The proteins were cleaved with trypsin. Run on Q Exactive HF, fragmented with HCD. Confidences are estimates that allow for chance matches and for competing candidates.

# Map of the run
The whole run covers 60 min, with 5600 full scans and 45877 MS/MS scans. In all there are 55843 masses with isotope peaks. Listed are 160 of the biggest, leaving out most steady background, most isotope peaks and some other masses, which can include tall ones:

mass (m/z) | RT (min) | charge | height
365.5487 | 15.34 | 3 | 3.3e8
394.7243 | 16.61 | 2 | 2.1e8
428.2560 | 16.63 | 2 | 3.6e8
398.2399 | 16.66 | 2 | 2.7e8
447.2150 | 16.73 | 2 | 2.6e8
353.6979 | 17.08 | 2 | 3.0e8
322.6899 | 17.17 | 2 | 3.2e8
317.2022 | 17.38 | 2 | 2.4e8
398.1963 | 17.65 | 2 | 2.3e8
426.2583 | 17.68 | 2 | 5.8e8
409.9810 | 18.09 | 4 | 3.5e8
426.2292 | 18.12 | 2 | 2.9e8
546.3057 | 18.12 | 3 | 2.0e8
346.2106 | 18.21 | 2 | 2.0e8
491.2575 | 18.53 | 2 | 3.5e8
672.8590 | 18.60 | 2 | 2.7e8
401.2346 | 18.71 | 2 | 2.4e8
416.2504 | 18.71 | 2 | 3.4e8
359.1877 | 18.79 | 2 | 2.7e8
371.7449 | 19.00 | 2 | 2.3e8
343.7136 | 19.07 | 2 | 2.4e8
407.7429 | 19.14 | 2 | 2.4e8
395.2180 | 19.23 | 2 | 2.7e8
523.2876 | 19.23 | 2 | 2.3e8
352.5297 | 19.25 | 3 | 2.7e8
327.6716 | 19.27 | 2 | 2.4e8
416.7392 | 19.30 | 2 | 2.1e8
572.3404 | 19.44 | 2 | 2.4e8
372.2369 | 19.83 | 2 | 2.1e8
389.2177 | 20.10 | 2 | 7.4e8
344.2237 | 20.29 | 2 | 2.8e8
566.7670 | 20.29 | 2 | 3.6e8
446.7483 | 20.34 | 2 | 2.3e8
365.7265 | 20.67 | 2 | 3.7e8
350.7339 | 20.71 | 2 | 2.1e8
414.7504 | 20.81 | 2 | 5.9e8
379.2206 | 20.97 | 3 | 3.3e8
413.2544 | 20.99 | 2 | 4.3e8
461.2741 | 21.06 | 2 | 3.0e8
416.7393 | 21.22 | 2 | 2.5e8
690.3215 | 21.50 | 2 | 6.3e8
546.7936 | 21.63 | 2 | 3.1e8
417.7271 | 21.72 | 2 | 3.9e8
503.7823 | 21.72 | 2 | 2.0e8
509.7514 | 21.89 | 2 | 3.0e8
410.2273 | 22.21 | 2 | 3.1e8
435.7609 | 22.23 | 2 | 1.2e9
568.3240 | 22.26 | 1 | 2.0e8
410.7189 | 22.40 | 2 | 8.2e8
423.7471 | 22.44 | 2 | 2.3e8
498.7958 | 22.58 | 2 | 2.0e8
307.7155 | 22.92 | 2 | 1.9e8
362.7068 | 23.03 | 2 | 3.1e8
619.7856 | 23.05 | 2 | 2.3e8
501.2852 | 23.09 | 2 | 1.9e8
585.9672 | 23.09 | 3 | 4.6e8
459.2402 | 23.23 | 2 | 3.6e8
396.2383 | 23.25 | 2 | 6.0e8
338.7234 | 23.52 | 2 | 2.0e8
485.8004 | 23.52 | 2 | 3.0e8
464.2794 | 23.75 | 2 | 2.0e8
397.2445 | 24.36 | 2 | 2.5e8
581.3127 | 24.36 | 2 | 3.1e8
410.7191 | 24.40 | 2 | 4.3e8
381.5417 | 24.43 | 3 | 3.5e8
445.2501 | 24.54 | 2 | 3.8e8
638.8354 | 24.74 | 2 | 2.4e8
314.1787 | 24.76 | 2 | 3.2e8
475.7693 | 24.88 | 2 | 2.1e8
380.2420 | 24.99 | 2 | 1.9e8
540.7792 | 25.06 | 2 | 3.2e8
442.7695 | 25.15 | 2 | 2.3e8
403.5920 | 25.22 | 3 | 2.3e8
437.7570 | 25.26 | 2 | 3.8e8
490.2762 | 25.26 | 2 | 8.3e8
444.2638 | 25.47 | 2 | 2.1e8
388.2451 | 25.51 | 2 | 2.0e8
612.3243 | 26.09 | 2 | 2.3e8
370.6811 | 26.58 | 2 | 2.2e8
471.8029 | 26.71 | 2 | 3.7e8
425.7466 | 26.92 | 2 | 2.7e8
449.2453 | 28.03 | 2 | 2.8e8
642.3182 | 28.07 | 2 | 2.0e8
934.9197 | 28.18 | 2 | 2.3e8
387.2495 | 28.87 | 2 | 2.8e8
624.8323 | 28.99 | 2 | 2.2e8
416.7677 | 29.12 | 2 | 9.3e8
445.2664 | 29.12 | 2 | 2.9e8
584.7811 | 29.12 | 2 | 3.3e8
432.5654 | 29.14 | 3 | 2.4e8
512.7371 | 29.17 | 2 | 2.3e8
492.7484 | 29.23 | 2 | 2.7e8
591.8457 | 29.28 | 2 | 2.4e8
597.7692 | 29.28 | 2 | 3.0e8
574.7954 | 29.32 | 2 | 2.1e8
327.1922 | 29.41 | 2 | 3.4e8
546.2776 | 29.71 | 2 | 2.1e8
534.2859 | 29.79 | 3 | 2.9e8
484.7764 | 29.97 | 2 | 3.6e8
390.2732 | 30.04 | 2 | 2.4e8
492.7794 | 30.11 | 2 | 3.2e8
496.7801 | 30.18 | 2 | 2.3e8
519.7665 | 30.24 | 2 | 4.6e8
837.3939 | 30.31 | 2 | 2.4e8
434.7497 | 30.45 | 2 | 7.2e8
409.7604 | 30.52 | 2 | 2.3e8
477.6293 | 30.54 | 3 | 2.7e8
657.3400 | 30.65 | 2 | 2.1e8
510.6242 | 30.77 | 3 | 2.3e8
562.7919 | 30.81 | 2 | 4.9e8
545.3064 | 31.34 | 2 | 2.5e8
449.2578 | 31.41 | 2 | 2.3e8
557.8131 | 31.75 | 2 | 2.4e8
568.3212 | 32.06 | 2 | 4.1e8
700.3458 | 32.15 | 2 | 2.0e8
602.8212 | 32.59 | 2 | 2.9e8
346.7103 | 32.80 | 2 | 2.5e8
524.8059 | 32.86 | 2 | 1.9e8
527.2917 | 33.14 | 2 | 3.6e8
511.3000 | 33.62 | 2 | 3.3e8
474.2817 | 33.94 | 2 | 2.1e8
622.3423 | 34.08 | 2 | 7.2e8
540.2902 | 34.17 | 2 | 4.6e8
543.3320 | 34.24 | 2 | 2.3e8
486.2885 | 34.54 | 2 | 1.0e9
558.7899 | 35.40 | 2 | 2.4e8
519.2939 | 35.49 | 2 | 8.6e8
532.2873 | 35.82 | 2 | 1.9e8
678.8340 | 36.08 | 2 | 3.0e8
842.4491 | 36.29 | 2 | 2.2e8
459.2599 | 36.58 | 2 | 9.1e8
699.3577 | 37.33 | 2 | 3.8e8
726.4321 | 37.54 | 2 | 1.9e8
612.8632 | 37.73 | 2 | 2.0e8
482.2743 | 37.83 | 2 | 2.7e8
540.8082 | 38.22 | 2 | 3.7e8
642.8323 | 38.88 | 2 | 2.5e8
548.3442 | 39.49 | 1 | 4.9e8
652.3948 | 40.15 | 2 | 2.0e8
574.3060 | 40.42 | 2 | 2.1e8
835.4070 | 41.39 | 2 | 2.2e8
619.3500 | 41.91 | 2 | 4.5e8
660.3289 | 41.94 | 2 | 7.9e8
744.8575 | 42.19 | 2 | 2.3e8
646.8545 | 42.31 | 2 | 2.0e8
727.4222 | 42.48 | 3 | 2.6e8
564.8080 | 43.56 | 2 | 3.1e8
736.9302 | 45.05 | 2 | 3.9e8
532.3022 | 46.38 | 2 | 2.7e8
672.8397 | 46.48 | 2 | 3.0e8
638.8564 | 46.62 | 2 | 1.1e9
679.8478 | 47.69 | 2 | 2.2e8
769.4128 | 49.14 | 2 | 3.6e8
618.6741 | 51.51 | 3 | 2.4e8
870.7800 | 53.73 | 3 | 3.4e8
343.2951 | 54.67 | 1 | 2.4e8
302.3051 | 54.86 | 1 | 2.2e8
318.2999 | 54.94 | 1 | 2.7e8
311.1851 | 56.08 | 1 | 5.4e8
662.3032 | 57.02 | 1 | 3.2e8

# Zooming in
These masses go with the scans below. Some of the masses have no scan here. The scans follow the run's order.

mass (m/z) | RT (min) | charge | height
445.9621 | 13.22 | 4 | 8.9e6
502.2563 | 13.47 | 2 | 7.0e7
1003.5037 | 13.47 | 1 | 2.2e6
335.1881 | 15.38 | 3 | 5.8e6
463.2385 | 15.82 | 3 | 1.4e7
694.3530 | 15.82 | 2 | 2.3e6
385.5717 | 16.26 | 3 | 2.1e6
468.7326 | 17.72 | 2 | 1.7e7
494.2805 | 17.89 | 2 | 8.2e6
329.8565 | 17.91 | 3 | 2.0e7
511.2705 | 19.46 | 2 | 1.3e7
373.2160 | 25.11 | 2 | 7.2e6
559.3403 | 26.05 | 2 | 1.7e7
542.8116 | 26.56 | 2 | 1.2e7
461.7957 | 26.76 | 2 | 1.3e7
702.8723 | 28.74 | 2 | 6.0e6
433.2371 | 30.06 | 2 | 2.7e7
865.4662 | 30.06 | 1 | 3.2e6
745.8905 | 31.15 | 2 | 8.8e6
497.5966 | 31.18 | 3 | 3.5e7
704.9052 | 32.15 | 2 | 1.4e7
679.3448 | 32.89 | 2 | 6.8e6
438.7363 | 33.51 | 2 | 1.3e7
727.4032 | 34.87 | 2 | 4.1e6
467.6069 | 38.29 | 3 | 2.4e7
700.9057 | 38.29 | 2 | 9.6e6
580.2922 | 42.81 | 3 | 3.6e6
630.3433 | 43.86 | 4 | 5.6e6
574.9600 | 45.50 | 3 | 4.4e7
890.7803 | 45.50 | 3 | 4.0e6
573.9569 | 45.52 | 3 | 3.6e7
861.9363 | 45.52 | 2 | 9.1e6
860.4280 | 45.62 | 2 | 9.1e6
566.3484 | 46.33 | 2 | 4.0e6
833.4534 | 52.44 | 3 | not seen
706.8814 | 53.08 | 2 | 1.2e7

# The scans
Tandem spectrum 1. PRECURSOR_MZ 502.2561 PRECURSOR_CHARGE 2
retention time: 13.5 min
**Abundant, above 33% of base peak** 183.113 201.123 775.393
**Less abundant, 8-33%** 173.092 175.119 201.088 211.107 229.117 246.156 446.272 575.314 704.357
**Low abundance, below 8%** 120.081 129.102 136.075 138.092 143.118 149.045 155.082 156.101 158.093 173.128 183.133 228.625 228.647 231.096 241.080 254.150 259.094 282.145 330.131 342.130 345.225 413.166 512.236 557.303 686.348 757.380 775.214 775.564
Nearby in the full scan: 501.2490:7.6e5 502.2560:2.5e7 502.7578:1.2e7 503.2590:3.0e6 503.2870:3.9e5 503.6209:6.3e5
First choice: EVAEETVAR [firm, 99%]
Marked peaks: 158.093 y1-17, 173.092 internal AE-28, 175.119 y1, 201.088 internal AE, 201.123 a2, 211.107 b2-18, 229.117 b2, 231.096 internal ET, 241.080 internal EE-18, 246.156 y2, 259.094 internal EE, 282.145 b3-18, 330.131 internal AEE, 345.225 y3, 446.272 y4, 557.303 y5-18, 575.314 y5, 686.348 y6-18, 704.357 y6, 757.380 y7-18, 775.393 y7

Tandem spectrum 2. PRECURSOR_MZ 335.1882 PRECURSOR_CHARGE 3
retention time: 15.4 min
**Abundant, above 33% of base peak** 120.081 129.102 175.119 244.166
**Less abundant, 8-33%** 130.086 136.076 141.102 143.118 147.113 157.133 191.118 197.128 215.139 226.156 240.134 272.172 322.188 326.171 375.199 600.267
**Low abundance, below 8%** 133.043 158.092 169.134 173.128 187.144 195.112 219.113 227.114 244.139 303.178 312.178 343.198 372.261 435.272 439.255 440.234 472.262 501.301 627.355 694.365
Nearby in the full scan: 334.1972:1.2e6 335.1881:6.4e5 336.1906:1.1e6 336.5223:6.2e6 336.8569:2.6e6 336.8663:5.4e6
First choice: M(+15.99)IEIEKPK [good, 90%]
Marked peaks: 129.102 y1-18, 130.086 y1-17, 147.113 y1, 197.128 b2-64, 226.156 y2-18, 244.166 y2, 326.171 b3-64, 372.261 y3, 439.255 b4-64, 501.301 y4

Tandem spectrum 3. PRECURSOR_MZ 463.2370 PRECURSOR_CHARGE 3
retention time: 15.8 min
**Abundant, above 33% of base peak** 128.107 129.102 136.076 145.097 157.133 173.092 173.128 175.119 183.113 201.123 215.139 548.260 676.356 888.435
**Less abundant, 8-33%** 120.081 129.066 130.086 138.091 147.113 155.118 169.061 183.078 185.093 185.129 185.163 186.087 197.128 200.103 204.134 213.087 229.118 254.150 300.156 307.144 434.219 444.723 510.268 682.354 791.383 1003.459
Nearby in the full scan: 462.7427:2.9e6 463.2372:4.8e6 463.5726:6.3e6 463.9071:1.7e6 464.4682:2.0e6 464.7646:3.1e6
First choice: VTALDPDKNC(+57.02)VR [firm, 99%]
Marked peaks: 145.097 internal TA-28, 157.133 internal AL-28, 173.092 internal TA, 173.128 a2, 175.119 y1, 183.113 b2-18, 185.093 internal DP-28, 185.129 internal AL, 201.123 b2, 213.087 internal DP, 229.118 internal LD, 254.150 b3-18, 300.156 internal ALD, 434.219 y3, 444.723 y7^2, 548.260 y4, 676.356 y5, 791.383 y6, 888.435 y7, 1003.459 y8

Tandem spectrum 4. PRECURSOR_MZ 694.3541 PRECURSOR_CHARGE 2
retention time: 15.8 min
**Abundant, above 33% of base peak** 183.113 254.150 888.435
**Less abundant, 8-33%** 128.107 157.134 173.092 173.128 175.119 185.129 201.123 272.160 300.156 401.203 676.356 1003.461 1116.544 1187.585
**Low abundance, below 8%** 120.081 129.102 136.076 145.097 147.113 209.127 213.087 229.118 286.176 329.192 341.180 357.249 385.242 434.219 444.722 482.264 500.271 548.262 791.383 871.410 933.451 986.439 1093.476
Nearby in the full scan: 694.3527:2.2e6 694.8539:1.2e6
Same neutral mass as scan 3, at another charge and at about the same time. Shared peaks include that scan's y1, y3, y4, y5, y6, y7, y7^2 and y8.
First choice: VTALDPDKNC(+57.02)VR [firm, 99%]
Marked peaks: 145.097 internal TA-28, 157.134 internal AL-28, 173.092 internal TA, 173.128 a2, 175.119 y1, 183.113 b2-18, 185.129 internal AL, 201.123 b2, 213.087 internal DP, 229.118 internal LD, 254.150 b3-18, 272.160 b3, 286.176 internal TAL, 300.156 internal ALD, 341.180 internal PDK, 357.249 a4, 385.242 b4, 401.203 internal TALD, 434.219 y3, 444.722 y7^2, 482.264 b5-18, 500.271 b5, 548.262 y4, 676.356 y5, 791.383 y6, 871.410 y7-17, 888.435 y7, 986.439 y8-17, 1003.461 y8, 1116.544 y9, 1187.585 y10

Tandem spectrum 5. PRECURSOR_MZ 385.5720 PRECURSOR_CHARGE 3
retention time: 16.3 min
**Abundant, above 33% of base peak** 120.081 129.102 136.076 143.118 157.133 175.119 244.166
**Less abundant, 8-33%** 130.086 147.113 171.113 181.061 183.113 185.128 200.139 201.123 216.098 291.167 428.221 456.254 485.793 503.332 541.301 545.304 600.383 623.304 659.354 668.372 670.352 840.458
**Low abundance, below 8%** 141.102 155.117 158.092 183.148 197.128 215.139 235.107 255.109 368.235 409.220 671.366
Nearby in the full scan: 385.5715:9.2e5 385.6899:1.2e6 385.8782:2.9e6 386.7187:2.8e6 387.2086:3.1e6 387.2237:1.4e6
First choice: AIDRVPSLKR [firm, 99%]
Marked peaks: 157.133 a2, 158.092 y1-17, 175.119 y1, 185.128 b2, 200.139 y3-17^2, 456.254 b4, 485.793 y8^2, 503.332 y4, 600.383 y5

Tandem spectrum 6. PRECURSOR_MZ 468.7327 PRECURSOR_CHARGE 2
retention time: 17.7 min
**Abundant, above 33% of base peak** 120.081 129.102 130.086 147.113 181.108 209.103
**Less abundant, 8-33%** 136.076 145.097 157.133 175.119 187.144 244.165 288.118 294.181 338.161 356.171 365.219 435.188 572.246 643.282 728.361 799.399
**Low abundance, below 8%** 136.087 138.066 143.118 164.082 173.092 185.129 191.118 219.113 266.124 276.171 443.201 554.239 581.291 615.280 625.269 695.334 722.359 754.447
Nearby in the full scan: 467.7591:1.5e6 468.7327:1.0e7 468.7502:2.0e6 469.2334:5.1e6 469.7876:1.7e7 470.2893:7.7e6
First choice: HAFSEAFK [firm, 99%]
Marked peaks: 120.081 immonium F, 129.102 y1-18, 130.086 y1-17, 147.113 y1, 181.108 a2, 191.118 internal AF-28, 209.103 b2, 219.113 internal AF, 276.171 y2-18, 288.118 internal SEA, 294.181 y2, 338.161 b3-18, 356.171 b3, 365.219 y3, 435.188 internal AFSE, 443.201 b4, 554.239 b5-18, 572.246 b5, 581.291 y5, 625.269 b6-18, 643.282 b6, 728.361 y6, 799.399 y7

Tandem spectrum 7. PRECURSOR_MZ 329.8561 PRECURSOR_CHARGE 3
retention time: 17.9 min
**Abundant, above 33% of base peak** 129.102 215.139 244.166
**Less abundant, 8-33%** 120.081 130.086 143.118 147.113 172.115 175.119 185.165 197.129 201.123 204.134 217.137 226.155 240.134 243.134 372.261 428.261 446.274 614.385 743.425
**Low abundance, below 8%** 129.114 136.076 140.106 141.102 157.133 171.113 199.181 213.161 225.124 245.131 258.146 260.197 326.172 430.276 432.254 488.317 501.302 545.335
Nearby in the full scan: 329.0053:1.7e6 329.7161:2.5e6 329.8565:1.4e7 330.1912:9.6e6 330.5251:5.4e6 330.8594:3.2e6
Relative to scan 2, this peptide measures about 16.00 Da lighter. Recurring here: scan 2's y1, y2, y3 and y4.
First choice: MIEIEKPK [firm, 99%]
Marked peaks: 129.102 y1-18, 130.086 y1-17, 147.113 y1, 217.137 a2, 226.155 y2-18, 244.166 y2, 245.131 b2, 372.261 y3, 501.302 y4, 614.385 y5, 743.425 y6

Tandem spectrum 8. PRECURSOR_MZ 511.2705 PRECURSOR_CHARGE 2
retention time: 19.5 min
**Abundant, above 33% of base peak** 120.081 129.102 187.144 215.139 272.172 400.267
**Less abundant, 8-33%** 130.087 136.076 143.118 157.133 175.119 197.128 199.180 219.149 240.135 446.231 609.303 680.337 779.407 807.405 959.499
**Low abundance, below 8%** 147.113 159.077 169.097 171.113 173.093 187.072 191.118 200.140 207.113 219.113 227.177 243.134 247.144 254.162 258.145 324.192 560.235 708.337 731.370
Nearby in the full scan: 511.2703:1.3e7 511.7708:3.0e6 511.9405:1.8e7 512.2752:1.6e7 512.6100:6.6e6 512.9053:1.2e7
First choice: EIVAYAAER [good, 90%]
Marked peaks: 136.076 immonium Y, 175.119 y1, 215.139 a2, 243.134 b2, 324.192 b3-18, 609.303 y5, 680.337 y6, 779.407 y7

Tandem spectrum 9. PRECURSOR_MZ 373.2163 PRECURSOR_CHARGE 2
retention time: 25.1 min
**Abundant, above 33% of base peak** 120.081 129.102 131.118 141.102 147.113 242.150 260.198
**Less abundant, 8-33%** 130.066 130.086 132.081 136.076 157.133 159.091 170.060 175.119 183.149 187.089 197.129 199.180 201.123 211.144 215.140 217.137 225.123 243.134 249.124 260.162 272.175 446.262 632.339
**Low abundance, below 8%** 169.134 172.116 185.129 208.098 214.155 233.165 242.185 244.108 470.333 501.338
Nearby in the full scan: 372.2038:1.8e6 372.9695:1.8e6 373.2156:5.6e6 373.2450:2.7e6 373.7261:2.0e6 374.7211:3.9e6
First choice: none found

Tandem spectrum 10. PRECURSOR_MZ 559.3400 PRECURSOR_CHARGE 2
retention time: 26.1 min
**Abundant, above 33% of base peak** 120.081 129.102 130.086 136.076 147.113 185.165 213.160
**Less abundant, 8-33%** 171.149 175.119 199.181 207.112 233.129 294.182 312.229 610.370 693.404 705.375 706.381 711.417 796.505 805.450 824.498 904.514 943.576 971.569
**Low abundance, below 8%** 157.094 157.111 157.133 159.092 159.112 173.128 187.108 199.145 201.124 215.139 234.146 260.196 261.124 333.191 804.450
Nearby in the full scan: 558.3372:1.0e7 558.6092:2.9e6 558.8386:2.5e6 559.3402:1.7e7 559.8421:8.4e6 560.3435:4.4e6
First choice: VLVVGAETLSK with an M+2 precursor [good, 90%]
Marked peaks: 129.102 y1-18, 130.086 y1-17, 147.113 y1, 185.165 a2, 213.160 b2, 234.146 y2, 312.229 b3, 705.375 y7, 706.381 y7 13C, 804.450 y8, 805.450 y8 13C

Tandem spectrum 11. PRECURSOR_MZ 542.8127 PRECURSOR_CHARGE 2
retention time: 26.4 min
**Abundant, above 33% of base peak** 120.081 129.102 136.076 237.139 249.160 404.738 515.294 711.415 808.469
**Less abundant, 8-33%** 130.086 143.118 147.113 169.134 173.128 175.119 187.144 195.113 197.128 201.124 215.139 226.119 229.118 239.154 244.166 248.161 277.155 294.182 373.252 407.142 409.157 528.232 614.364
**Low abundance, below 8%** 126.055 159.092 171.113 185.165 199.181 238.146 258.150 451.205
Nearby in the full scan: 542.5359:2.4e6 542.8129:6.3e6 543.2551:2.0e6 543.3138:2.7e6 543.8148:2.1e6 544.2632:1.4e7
First choice: LYPPVPGVSR [good, 85%]; else anything else [speculative, 15%]
Marked peaks: 136.076 immonium Y, 169.134 internal PV-28, 175.119 y1, 195.113 internal PP, 197.128 internal PV, 249.160 a2, 258.150 y5^2, 277.155 b2, 294.182 internal PPV, 404.738 y8^2, 515.294 y5, 614.364 y6, 711.415 y7, 808.469 y8

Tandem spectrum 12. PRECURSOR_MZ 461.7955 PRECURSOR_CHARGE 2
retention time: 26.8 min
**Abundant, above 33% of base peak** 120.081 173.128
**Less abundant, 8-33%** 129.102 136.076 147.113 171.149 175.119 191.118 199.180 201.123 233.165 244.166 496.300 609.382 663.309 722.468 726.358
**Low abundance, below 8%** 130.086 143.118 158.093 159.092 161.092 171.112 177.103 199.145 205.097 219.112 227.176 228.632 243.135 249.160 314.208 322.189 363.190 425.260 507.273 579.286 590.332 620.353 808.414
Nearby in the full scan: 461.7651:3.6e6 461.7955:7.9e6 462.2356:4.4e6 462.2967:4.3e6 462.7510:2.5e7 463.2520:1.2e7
First choice: TVLLIAHR [speculative, 25%]; else TVLIIAHR [speculative, 20%]; else TVIIIAHR [speculative, 20%]; else anything else [speculative, 35%]
The sequence fits with Ile and with Leu.
Marked peaks, assuming the first: 158.093 y1-17, 173.128 a2, 175.119 y1, 201.123 b2, 314.208 b3, 322.189 internal IAH, 496.300 y4, 609.382 y5, 722.468 y6

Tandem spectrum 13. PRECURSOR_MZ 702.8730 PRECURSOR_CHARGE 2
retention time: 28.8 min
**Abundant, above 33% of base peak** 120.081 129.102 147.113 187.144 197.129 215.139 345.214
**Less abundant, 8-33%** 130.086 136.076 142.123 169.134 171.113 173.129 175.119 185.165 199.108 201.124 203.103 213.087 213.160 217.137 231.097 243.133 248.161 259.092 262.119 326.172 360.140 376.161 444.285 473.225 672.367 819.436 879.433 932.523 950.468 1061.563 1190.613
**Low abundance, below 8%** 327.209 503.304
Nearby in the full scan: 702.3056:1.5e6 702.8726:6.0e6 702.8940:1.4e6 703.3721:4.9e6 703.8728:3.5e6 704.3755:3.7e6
First choice: ITEELFNNVPTK [firm, 99%]
Marked peaks: 120.081 immonium F, 129.102 y1-18, 130.086 y1-17, 147.113 y1, 171.113 internal PT-28, 187.144 a2, 197.129 b2-18, 199.108 internal PT, 203.103 internal TE-28, 213.087 internal TE-18, 215.139 b2, 231.097 internal TE, 243.133 internal EL, 248.161 y2, 259.092 internal EE, 262.119 internal FN, 326.172 b3-18, 345.214 y3, 360.140 internal TEE, 376.161 internal FNN, 444.285 y4, 473.225 b4, 672.367 y6, 819.436 y7, 932.523 y8, 1061.563 y9, 1190.613 y10

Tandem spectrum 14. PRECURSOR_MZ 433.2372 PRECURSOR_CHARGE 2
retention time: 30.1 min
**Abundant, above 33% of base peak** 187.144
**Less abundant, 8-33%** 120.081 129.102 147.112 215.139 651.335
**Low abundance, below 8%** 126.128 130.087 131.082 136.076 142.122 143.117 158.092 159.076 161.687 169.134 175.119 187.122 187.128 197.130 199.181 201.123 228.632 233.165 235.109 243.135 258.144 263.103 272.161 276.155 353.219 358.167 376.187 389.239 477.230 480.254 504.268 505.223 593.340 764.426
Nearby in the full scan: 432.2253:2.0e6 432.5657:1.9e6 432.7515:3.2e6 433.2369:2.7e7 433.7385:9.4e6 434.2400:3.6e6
First choice: TLFDLEK [firm, 99%]
Marked peaks: 120.081 immonium F, 129.102 y1-18, 130.087 y1-17, 147.112 y1, 187.144 a2, 197.130 b2-18, 215.139 b2, 235.109 internal FD-28, 243.135 internal LE, 258.144 y2-18, 263.103 internal FD, 276.155 y2, 376.187 internal LFD, 389.239 y3, 477.230 b4, 504.268 y4, 651.335 y5, 764.426 y6

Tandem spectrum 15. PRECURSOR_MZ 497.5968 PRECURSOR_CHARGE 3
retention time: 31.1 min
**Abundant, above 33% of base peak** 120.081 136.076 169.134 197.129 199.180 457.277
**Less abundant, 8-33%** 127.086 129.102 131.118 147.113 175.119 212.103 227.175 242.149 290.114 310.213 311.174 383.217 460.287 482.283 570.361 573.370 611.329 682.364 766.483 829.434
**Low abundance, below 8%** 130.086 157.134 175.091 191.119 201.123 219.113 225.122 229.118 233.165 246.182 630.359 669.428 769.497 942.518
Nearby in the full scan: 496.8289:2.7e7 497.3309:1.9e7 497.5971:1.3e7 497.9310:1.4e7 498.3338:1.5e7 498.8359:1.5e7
First choice: LQGSYLFAEVAHR [firm, 99%]
Marked peaks: 120.081 immonium F, 136.076 immonium Y, 175.119 y1, 225.122 b2-17, 242.149 b2, 383.217 y3, 482.283 y4, 611.329 y5, 682.364 y6, 829.434 y7, 942.518 y8

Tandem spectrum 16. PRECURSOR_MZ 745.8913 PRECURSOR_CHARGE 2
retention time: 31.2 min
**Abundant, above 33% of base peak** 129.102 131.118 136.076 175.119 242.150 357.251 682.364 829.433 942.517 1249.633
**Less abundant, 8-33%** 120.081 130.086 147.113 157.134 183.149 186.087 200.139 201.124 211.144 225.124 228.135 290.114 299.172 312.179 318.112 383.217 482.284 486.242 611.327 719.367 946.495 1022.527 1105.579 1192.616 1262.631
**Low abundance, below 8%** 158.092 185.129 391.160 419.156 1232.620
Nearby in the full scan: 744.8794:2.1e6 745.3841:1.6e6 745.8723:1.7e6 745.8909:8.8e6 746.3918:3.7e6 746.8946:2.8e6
Same neutral mass as scan 15, at another charge and at about the same time. The peaks in common include that scan's b2, y1, y3, y4, y5, y6, y7 and y8.
First choice: LQGSYLFAEVAHR [firm, 99%]
Marked peaks: 120.081 immonium F, 136.076 immonium Y, 158.092 y1-17, 175.119 y1, 186.087 internal QG, 225.124 b2-17, 242.150 b2, 299.172 b3, 312.179 y2, 383.217 y3, 482.284 y4, 611.327 y5, 682.364 y6, 829.433 y7, 942.517 y8, 1105.579 y9, 1192.616 y10, 1232.620 y11-17, 1249.633 y11

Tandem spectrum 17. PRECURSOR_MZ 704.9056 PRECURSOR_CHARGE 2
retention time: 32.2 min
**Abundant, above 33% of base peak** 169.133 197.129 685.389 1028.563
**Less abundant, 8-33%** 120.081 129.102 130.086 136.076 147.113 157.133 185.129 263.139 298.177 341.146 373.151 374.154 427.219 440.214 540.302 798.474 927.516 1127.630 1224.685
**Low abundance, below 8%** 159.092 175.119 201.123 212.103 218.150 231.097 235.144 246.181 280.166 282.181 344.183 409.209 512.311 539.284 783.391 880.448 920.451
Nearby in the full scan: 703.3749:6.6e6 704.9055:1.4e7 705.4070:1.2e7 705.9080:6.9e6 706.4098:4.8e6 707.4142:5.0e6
First choice: ALPVTELPNEVVK [firm, 99%]
Marked peaks: 129.102 y1-18, 130.086 y1-17, 147.113 y1, 157.133 a2, 169.133 internal PV-28, 185.129 b2, 197.129 internal PV, 201.123 internal VT, 212.103 internal PN, 231.097 internal TE, 246.181 y2, 280.166 internal PVT-18, 282.181 b3, 298.177 internal PVT, 341.146 internal PNE, 344.183 internal TEL, 427.219 internal PVTE, 440.214 internal PNEV, 539.284 internal PNEVV, 540.302 internal PVTEL, 685.389 y6, 798.474 y7, 927.516 y8, 1028.563 y9, 1127.630 y10, 1224.685 y11

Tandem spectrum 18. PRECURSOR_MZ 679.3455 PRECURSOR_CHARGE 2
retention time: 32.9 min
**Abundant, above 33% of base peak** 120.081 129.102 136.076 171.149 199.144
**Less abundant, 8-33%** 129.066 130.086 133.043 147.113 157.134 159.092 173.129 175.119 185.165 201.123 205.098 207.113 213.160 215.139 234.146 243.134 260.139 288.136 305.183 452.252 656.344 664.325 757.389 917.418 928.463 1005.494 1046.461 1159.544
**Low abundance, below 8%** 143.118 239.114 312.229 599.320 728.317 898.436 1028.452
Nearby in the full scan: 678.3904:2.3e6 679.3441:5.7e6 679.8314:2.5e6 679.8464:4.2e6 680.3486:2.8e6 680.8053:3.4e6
First choice: VVLEC(+57.02)TGFFASK [firm, 99%]
Marked peaks: 120.081 immonium F, 129.102 y1-18, 130.086 y1-17, 133.043 immonium C(cam), 147.113 y1, 171.149 a2, 185.165 internal VL-28, 199.144 b2, 205.098 internal GF, 213.160 internal VL, 215.139 internal LE-28, 234.146 y2, 243.134 internal LE, 305.183 y3, 312.229 b3, 452.252 y4, 599.320 y5, 656.344 y6, 757.389 y7, 917.418 y8, 1028.452 y9-18, 1046.461 y9, 1159.544 y10

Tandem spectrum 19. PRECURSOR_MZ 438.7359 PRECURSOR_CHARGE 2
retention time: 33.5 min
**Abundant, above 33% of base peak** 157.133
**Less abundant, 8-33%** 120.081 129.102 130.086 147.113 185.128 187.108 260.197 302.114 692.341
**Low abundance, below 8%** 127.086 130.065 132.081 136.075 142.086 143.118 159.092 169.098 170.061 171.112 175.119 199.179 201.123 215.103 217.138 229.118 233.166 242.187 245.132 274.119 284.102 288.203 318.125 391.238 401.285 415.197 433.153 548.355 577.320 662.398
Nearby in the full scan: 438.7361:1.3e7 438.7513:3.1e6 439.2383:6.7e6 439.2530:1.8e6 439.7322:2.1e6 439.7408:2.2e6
First choice: AIDWMLK [firm, 99%]
Marked peaks: 129.102 y1-18, 130.086 y1-17, 147.113 y1, 157.133 a2, 159.092 immonium W, 185.128 b2, 201.123 internal ID-28, 217.138 internal ML-28, 229.118 internal ID, 242.187 y2-18, 245.132 internal ML, 260.197 y2, 274.119 internal DW-28, 302.114 internal DW, 318.125 internal WM, 391.238 y3, 415.197 internal IDW, 433.153 internal DWM, 577.320 y4, 692.341 y5

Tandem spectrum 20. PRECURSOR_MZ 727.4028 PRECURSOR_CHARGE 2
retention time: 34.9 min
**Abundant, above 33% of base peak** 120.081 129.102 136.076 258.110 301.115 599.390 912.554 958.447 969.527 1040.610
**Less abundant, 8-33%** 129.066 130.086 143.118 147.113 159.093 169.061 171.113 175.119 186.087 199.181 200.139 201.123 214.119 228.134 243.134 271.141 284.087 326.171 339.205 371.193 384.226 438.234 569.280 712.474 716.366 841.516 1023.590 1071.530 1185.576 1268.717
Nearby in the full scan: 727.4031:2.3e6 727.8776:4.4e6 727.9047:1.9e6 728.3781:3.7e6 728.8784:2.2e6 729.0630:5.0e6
First choice: GQDIQAELPLTLR [firm, 99%]
Marked peaks: 169.061 b2-17, 175.119 y1, 186.087 b2, 284.087 b3-17, 301.115 b3, 599.390 y5, 712.474 y6, 841.516 y7, 912.554 y8, 1023.590 y9-17, 1040.610 y9, 1268.717 y11

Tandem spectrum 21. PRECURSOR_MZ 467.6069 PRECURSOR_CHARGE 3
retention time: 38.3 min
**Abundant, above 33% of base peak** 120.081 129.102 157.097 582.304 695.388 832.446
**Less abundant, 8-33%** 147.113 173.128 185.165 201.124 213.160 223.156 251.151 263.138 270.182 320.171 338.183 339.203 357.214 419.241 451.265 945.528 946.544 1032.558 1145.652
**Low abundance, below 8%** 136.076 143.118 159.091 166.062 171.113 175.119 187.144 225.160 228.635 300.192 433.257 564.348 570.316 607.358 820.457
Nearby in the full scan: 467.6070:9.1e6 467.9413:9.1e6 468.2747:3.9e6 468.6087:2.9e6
First choice: VGVLSIHLYRPF [firm, 99%]
Marked peaks: 120.081 immonium F, 129.102 a2, 136.076 immonium Y, 157.097 b2, 173.128 internal LS-28, 185.165 internal VL-28, 201.124 internal LS, 213.160 internal VL, 223.156 internal IH-28, 251.151 internal IH, 263.138 y2, 270.182 internal GVL, 300.192 internal VLS, 320.171 internal YR, 338.183 internal SIH, 357.214 internal GVLS, 419.241 y3, 433.257 internal LYR, 451.265 internal LSIH, 570.316 internal HLYR, 582.304 y4, 695.388 y5, 832.446 y6, 945.528 y7, 1032.558 y8, 1145.652 y9

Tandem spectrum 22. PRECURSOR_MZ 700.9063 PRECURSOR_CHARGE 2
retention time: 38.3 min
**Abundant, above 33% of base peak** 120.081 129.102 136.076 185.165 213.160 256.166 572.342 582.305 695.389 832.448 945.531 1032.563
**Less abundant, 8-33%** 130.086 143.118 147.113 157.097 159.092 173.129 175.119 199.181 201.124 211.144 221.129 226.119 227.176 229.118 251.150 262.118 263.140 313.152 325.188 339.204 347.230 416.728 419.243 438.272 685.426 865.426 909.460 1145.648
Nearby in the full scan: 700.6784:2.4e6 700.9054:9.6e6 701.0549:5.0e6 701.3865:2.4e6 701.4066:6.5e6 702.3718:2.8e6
Same neutral mass as scan 21, at another charge and at about the same time. Recurring here: scan 21's y2, y3, y4, y5, y6, y7, y8 and y9.
First choice: VGVLSIHLYRPF [firm, 99%]
Marked peaks: 120.081 immonium F, 129.102 a2, 136.076 immonium Y, 157.097 b2, 173.129 internal LS-28, 185.165 internal VL-28, 201.124 internal LS, 213.160 internal VL, 251.150 internal IH, 256.166 b3, 263.140 y2, 416.728 y6^2, 419.243 y3, 438.272 b5-18, 582.305 y4, 695.389 y5, 832.448 y6, 945.531 y7, 1032.563 y8, 1145.648 y9

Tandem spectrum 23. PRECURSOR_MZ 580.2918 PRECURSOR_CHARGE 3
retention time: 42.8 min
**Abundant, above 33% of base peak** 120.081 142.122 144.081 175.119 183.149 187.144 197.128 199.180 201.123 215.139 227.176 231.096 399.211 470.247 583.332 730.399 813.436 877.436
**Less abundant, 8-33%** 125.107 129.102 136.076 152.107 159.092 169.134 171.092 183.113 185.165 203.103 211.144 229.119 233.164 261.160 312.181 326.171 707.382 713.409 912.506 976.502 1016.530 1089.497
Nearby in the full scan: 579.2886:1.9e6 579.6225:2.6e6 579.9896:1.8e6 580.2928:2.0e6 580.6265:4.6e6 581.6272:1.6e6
First choice: LTEVADMVM(+15.99)FLASHR with an M+3 precursor [firm, 99%]
Marked peaks: 120.081 immonium F, 175.119 y1, 187.144 a2, 197.128 b2-18, 201.123 internal EV-28, 203.103 internal TE-28, 215.139 b2, 229.119 internal EV, 231.096 internal TE, 233.164 internal FL-28, 261.160 internal FL, 312.181 y2, 326.171 b3-18, 399.211 y3, 470.247 y4, 583.332 y5, 730.399 y6, 813.436 y7-64, 877.436 y7, 912.506 y8-64, 976.502 y8

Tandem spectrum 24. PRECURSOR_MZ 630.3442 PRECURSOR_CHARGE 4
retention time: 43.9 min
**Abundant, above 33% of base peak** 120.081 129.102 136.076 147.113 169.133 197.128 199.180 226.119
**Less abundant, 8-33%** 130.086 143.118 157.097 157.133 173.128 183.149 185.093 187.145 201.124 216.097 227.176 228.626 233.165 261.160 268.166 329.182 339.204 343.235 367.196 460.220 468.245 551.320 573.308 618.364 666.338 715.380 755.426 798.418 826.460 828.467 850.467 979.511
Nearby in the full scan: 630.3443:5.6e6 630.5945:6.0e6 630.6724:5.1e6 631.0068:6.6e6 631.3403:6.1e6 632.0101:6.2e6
First choice: YKFYIILSPVAAYYAHGFAPVK [good, 90%]
Marked peaks: 120.081 immonium F, 129.102 y1-18, 130.086 y1-17, 136.076 immonium Y, 147.113 y1, 268.166 internal PVA, 339.204 internal PVAA, 343.235 y3, 618.364 y6, 715.380 b5, 755.426 y7, 826.460 y8, 828.467 b6, 979.511 b17^2
Probable co-eluting peptide: LSQMLPQLEALDAIGYK, charge 3, m/z 630.67; its peaks: 201.124 b2, 329.182 b3, 367.196 y3, 460.220 b4, 551.320 y5, 573.308 b5, 798.418 b7, 850.467 y8

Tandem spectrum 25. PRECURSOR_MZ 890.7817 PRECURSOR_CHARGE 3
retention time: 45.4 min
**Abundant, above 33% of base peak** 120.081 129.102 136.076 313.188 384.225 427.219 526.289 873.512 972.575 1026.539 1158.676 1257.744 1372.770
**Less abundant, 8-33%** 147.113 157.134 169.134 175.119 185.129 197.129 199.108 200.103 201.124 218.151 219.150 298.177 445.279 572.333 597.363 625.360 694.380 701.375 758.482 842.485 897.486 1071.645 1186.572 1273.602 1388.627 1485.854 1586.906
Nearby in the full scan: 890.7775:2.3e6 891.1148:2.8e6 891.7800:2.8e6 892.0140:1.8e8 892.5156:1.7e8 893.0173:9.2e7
First choice: LAQAISVIEQEVDSC(+57.02)PEVEHFLR with an M+1 precursor [good, 90%]
Marked peaks: 120.081 immonium F, 157.134 a2, 175.119 y1, 185.129 b2, 313.188 b3, 384.225 b4, 572.333 y4, 701.375 y5, 1026.539 y8, 1186.572 y9, 1273.602 y10, 1388.627 y11

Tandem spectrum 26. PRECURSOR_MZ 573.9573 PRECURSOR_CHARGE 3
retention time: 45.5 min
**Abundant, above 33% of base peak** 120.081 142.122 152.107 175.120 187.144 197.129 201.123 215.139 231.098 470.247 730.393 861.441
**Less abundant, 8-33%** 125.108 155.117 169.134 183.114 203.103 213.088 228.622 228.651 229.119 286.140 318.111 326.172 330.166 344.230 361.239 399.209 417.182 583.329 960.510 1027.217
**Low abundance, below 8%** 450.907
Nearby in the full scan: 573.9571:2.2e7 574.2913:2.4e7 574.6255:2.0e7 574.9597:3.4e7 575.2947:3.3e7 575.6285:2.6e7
First choice: LTEVADMVMFLASHR [firm, 99%]
Marked peaks: 120.081 immonium F, 175.120 y1, 187.144 a2, 197.129 b2-18, 201.123 internal EV-28, 203.103 internal TE-28, 213.088 internal TE-18, 215.139 b2, 229.119 internal EV, 231.098 internal TE, 286.140 internal VAD, 318.111 internal ADM, 326.172 b3-18, 330.166 internal TEV, 399.209 y3, 417.182 internal VADM, 470.247 y4, 583.329 y5, 730.393 y6, 861.441 y7, 960.510 y8

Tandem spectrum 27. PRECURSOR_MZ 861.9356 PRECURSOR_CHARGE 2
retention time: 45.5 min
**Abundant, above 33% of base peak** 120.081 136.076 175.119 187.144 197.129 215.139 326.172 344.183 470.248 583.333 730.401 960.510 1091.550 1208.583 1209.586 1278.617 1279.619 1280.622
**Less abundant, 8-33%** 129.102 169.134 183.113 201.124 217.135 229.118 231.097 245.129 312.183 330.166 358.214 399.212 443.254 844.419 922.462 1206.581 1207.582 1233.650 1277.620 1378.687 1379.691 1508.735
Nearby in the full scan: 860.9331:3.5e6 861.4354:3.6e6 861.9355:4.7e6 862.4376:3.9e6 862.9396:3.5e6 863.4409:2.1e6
First choice: LTEVADMVMFLASHR with an M+3 precursor [firm, 99%]
Marked peaks: 120.081 immonium F, 175.119 y1, 187.144 a2, 197.129 b2-18, 201.124 internal EV-28, 215.139 b2, 229.118 internal EV, 231.097 internal TE, 312.183 y2, 326.172 b3-18, 330.166 internal TEV, 344.183 b3, 399.212 y3, 443.254 b4, 470.248 y4, 583.333 y5, 730.401 y6, 844.419 y7-17, 960.510 y8, 1091.550 y9, 1206.581 y10, 1207.582 y10 13C, 1208.583 y10 13C2, 1209.586 y10 13C3, 1277.620 y11, 1278.617 y11 13C, 1279.619 y11 13C2, 1280.622 y11 13C3

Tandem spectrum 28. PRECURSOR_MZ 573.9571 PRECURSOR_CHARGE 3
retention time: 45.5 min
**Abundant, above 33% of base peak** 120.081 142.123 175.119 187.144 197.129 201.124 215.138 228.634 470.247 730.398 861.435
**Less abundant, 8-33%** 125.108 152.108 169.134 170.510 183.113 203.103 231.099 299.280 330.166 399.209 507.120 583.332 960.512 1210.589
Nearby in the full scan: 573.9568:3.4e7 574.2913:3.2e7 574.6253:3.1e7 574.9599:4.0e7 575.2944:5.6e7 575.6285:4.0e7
The same precursor as scan 26 and at about the same time. Shared peaks include that scan's b2, y1, y3, y4, y5, y6, y7 and y8.
First choice: LTEVADMVMFLASHR [firm, 99%]
Marked peaks: 120.081 immonium F, 175.119 y1, 187.144 a2, 197.129 b2-18, 203.103 internal TE-28, 215.138 b2, 231.099 internal TE, 330.166 internal TEV, 399.209 y3, 470.247 y4, 583.332 y5, 730.398 y6, 861.435 y7, 960.512 y8

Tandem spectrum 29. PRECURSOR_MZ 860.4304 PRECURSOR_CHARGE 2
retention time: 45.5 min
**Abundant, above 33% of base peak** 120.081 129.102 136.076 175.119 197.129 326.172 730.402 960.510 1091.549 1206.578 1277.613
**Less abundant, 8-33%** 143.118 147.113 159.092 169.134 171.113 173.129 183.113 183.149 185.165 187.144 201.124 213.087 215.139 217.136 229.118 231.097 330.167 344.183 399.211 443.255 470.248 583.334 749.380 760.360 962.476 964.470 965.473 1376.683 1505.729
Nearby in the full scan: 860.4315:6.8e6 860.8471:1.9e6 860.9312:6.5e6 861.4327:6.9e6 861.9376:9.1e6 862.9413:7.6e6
The same neutral mass as scan 28, at another charge and at about the same time. Shared peaks include scan 28's b2, y1, y3, y4, y5, y6 and y8.
First choice: LTEVADMVMFLASHR [firm, 99%]
Marked peaks: 120.081 immonium F, 143.118 internal VA-28, 171.113 internal VA, 175.119 y1, 187.144 a2, 197.129 b2-18, 201.124 internal EV-28, 213.087 internal TE-18, 215.139 b2, 229.118 internal EV, 231.097 internal TE, 326.172 b3-18, 330.167 internal TEV, 344.183 b3, 399.211 y3, 443.255 b4, 470.248 y4, 583.334 y5, 730.402 y6, 760.360 b7, 960.510 y8, 1091.549 y9, 1206.578 y10, 1277.613 y11, 1376.683 y12, 1505.729 y13

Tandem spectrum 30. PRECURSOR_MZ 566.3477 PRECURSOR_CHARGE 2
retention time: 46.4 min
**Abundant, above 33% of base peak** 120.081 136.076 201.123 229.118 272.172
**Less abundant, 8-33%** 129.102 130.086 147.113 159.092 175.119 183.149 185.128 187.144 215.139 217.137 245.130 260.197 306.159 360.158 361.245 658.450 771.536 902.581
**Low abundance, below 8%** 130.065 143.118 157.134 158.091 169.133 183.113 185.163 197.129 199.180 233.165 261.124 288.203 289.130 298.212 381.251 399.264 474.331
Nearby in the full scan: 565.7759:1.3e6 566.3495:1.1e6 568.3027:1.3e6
First choice: DLMIALITLK with an M+1 precursor [firm, 99%]
Marked peaks: 129.102 y1-18, 130.086 y1-17, 147.113 y1, 201.123 a2, 229.118 b2, 260.197 y2, 298.212 internal IAL, 360.158 b3, 361.245 y3, 399.264 internal ALIT, 474.331 y4, 658.450 y6, 771.536 y7, 902.581 y8

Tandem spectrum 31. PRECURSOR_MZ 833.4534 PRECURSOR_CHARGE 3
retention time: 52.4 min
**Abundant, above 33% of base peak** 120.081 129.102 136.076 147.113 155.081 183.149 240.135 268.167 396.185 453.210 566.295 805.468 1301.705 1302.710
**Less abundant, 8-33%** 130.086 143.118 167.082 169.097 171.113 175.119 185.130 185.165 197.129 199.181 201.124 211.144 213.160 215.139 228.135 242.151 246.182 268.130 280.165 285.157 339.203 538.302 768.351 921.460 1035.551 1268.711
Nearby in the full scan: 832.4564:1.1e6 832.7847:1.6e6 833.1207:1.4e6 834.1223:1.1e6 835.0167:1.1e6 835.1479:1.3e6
First choice: QGVQGISDLITVPGVINLDFADVK [tentative, 60%]; else anything else [tentative, 40%]
Marked peaks: 120.081 immonium F, 129.102 y1-18, 130.086 y1-17, 147.113 y1, 246.182 y2, 268.130 b3-17, 285.157 b3, 396.185 b4-17, 453.210 b5-17, 566.295 b6-17, 768.351 b8-17, 921.460 y8

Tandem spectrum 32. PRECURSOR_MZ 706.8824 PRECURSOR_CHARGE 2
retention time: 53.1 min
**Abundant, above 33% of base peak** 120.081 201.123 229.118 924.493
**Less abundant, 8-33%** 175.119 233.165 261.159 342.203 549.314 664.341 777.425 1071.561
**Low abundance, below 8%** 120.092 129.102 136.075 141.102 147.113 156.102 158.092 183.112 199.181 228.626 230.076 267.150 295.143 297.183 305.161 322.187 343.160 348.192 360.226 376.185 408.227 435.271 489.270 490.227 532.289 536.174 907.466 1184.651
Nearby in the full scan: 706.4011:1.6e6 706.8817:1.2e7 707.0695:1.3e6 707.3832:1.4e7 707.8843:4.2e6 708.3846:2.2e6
First choice: DILFFIDNIFR [firm, 99%]
Marked peaks: 120.081 immonium F, 158.092 y1-17, 175.119 y1, 201.123 a2, 229.118 b2, 230.076 internal DN, 233.165 internal LF-28, 261.159 internal LF, 267.150 internal FF-28, 295.143 internal FF, 305.161 y2-17, 322.187 y2, 342.203 b3, 343.160 internal IDN, 376.185 internal FID, 408.227 internal LFF, 435.271 y3, 489.270 b4, 490.227 internal FIDN, 532.289 y4-17, 549.314 y4, 664.341 y5, 777.425 y6, 907.466 y7-17, 924.493 y7, 1071.561 y8, 1184.651 y9

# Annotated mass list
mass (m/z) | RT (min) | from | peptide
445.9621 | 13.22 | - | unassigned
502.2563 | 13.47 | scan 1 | EVAEETVAR
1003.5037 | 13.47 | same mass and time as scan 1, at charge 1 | EVAEETVAR
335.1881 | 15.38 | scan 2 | M(+15.99)IEIEKPK
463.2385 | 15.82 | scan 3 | VTALDPDKNC(+57.02)VR
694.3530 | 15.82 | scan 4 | VTALDPDKNC(+57.02)VR
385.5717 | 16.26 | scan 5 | AIDRVPSLKR
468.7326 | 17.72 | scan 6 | HAFSEAFK
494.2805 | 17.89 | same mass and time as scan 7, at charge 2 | MIEIEKPK
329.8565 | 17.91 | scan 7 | MIEIEKPK
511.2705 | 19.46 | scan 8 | EIVAYAAER
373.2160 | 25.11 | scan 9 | unassigned
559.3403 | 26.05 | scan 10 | VLVVGAETLSK with an M+2 precursor
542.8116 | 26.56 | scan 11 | LYPPVPGVSR
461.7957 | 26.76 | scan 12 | TVLLIAHR (only a guess)
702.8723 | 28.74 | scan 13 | ITEELFNNVPTK
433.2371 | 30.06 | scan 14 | TLFDLEK
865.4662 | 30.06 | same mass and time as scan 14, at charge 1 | TLFDLEK
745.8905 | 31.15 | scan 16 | LQGSYLFAEVAHR
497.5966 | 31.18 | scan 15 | LQGSYLFAEVAHR
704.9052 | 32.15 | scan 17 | ALPVTELPNEVVK
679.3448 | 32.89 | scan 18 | VVLEC(+57.02)TGFFASK
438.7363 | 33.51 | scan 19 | AIDWMLK
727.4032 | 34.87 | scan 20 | GQDIQAELPLTLR
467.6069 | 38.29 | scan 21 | VGVLSIHLYRPF
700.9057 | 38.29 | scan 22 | VGVLSIHLYRPF
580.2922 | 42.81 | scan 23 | LTEVADMVM(+15.99)FLASHR with an M+3 precursor
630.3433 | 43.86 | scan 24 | YKFYIILSPVAAYYAHGFAPVK
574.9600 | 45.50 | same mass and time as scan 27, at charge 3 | LTEVADMVMFLASHR with an M+3 precursor
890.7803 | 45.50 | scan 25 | LAQAISVIEQEVDSC(+57.02)PEVEHFLR with an M+1 precursor
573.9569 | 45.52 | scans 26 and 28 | LTEVADMVMFLASHR
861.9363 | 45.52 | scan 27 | LTEVADMVMFLASHR with an M+3 precursor
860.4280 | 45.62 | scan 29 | LTEVADMVMFLASHR
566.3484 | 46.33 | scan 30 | DLMIALITLK with an M+1 precursor
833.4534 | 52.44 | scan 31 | QGVQGISDLITVPGVINLDFADVK (uncertain)
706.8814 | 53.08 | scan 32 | DILFFIDNIFR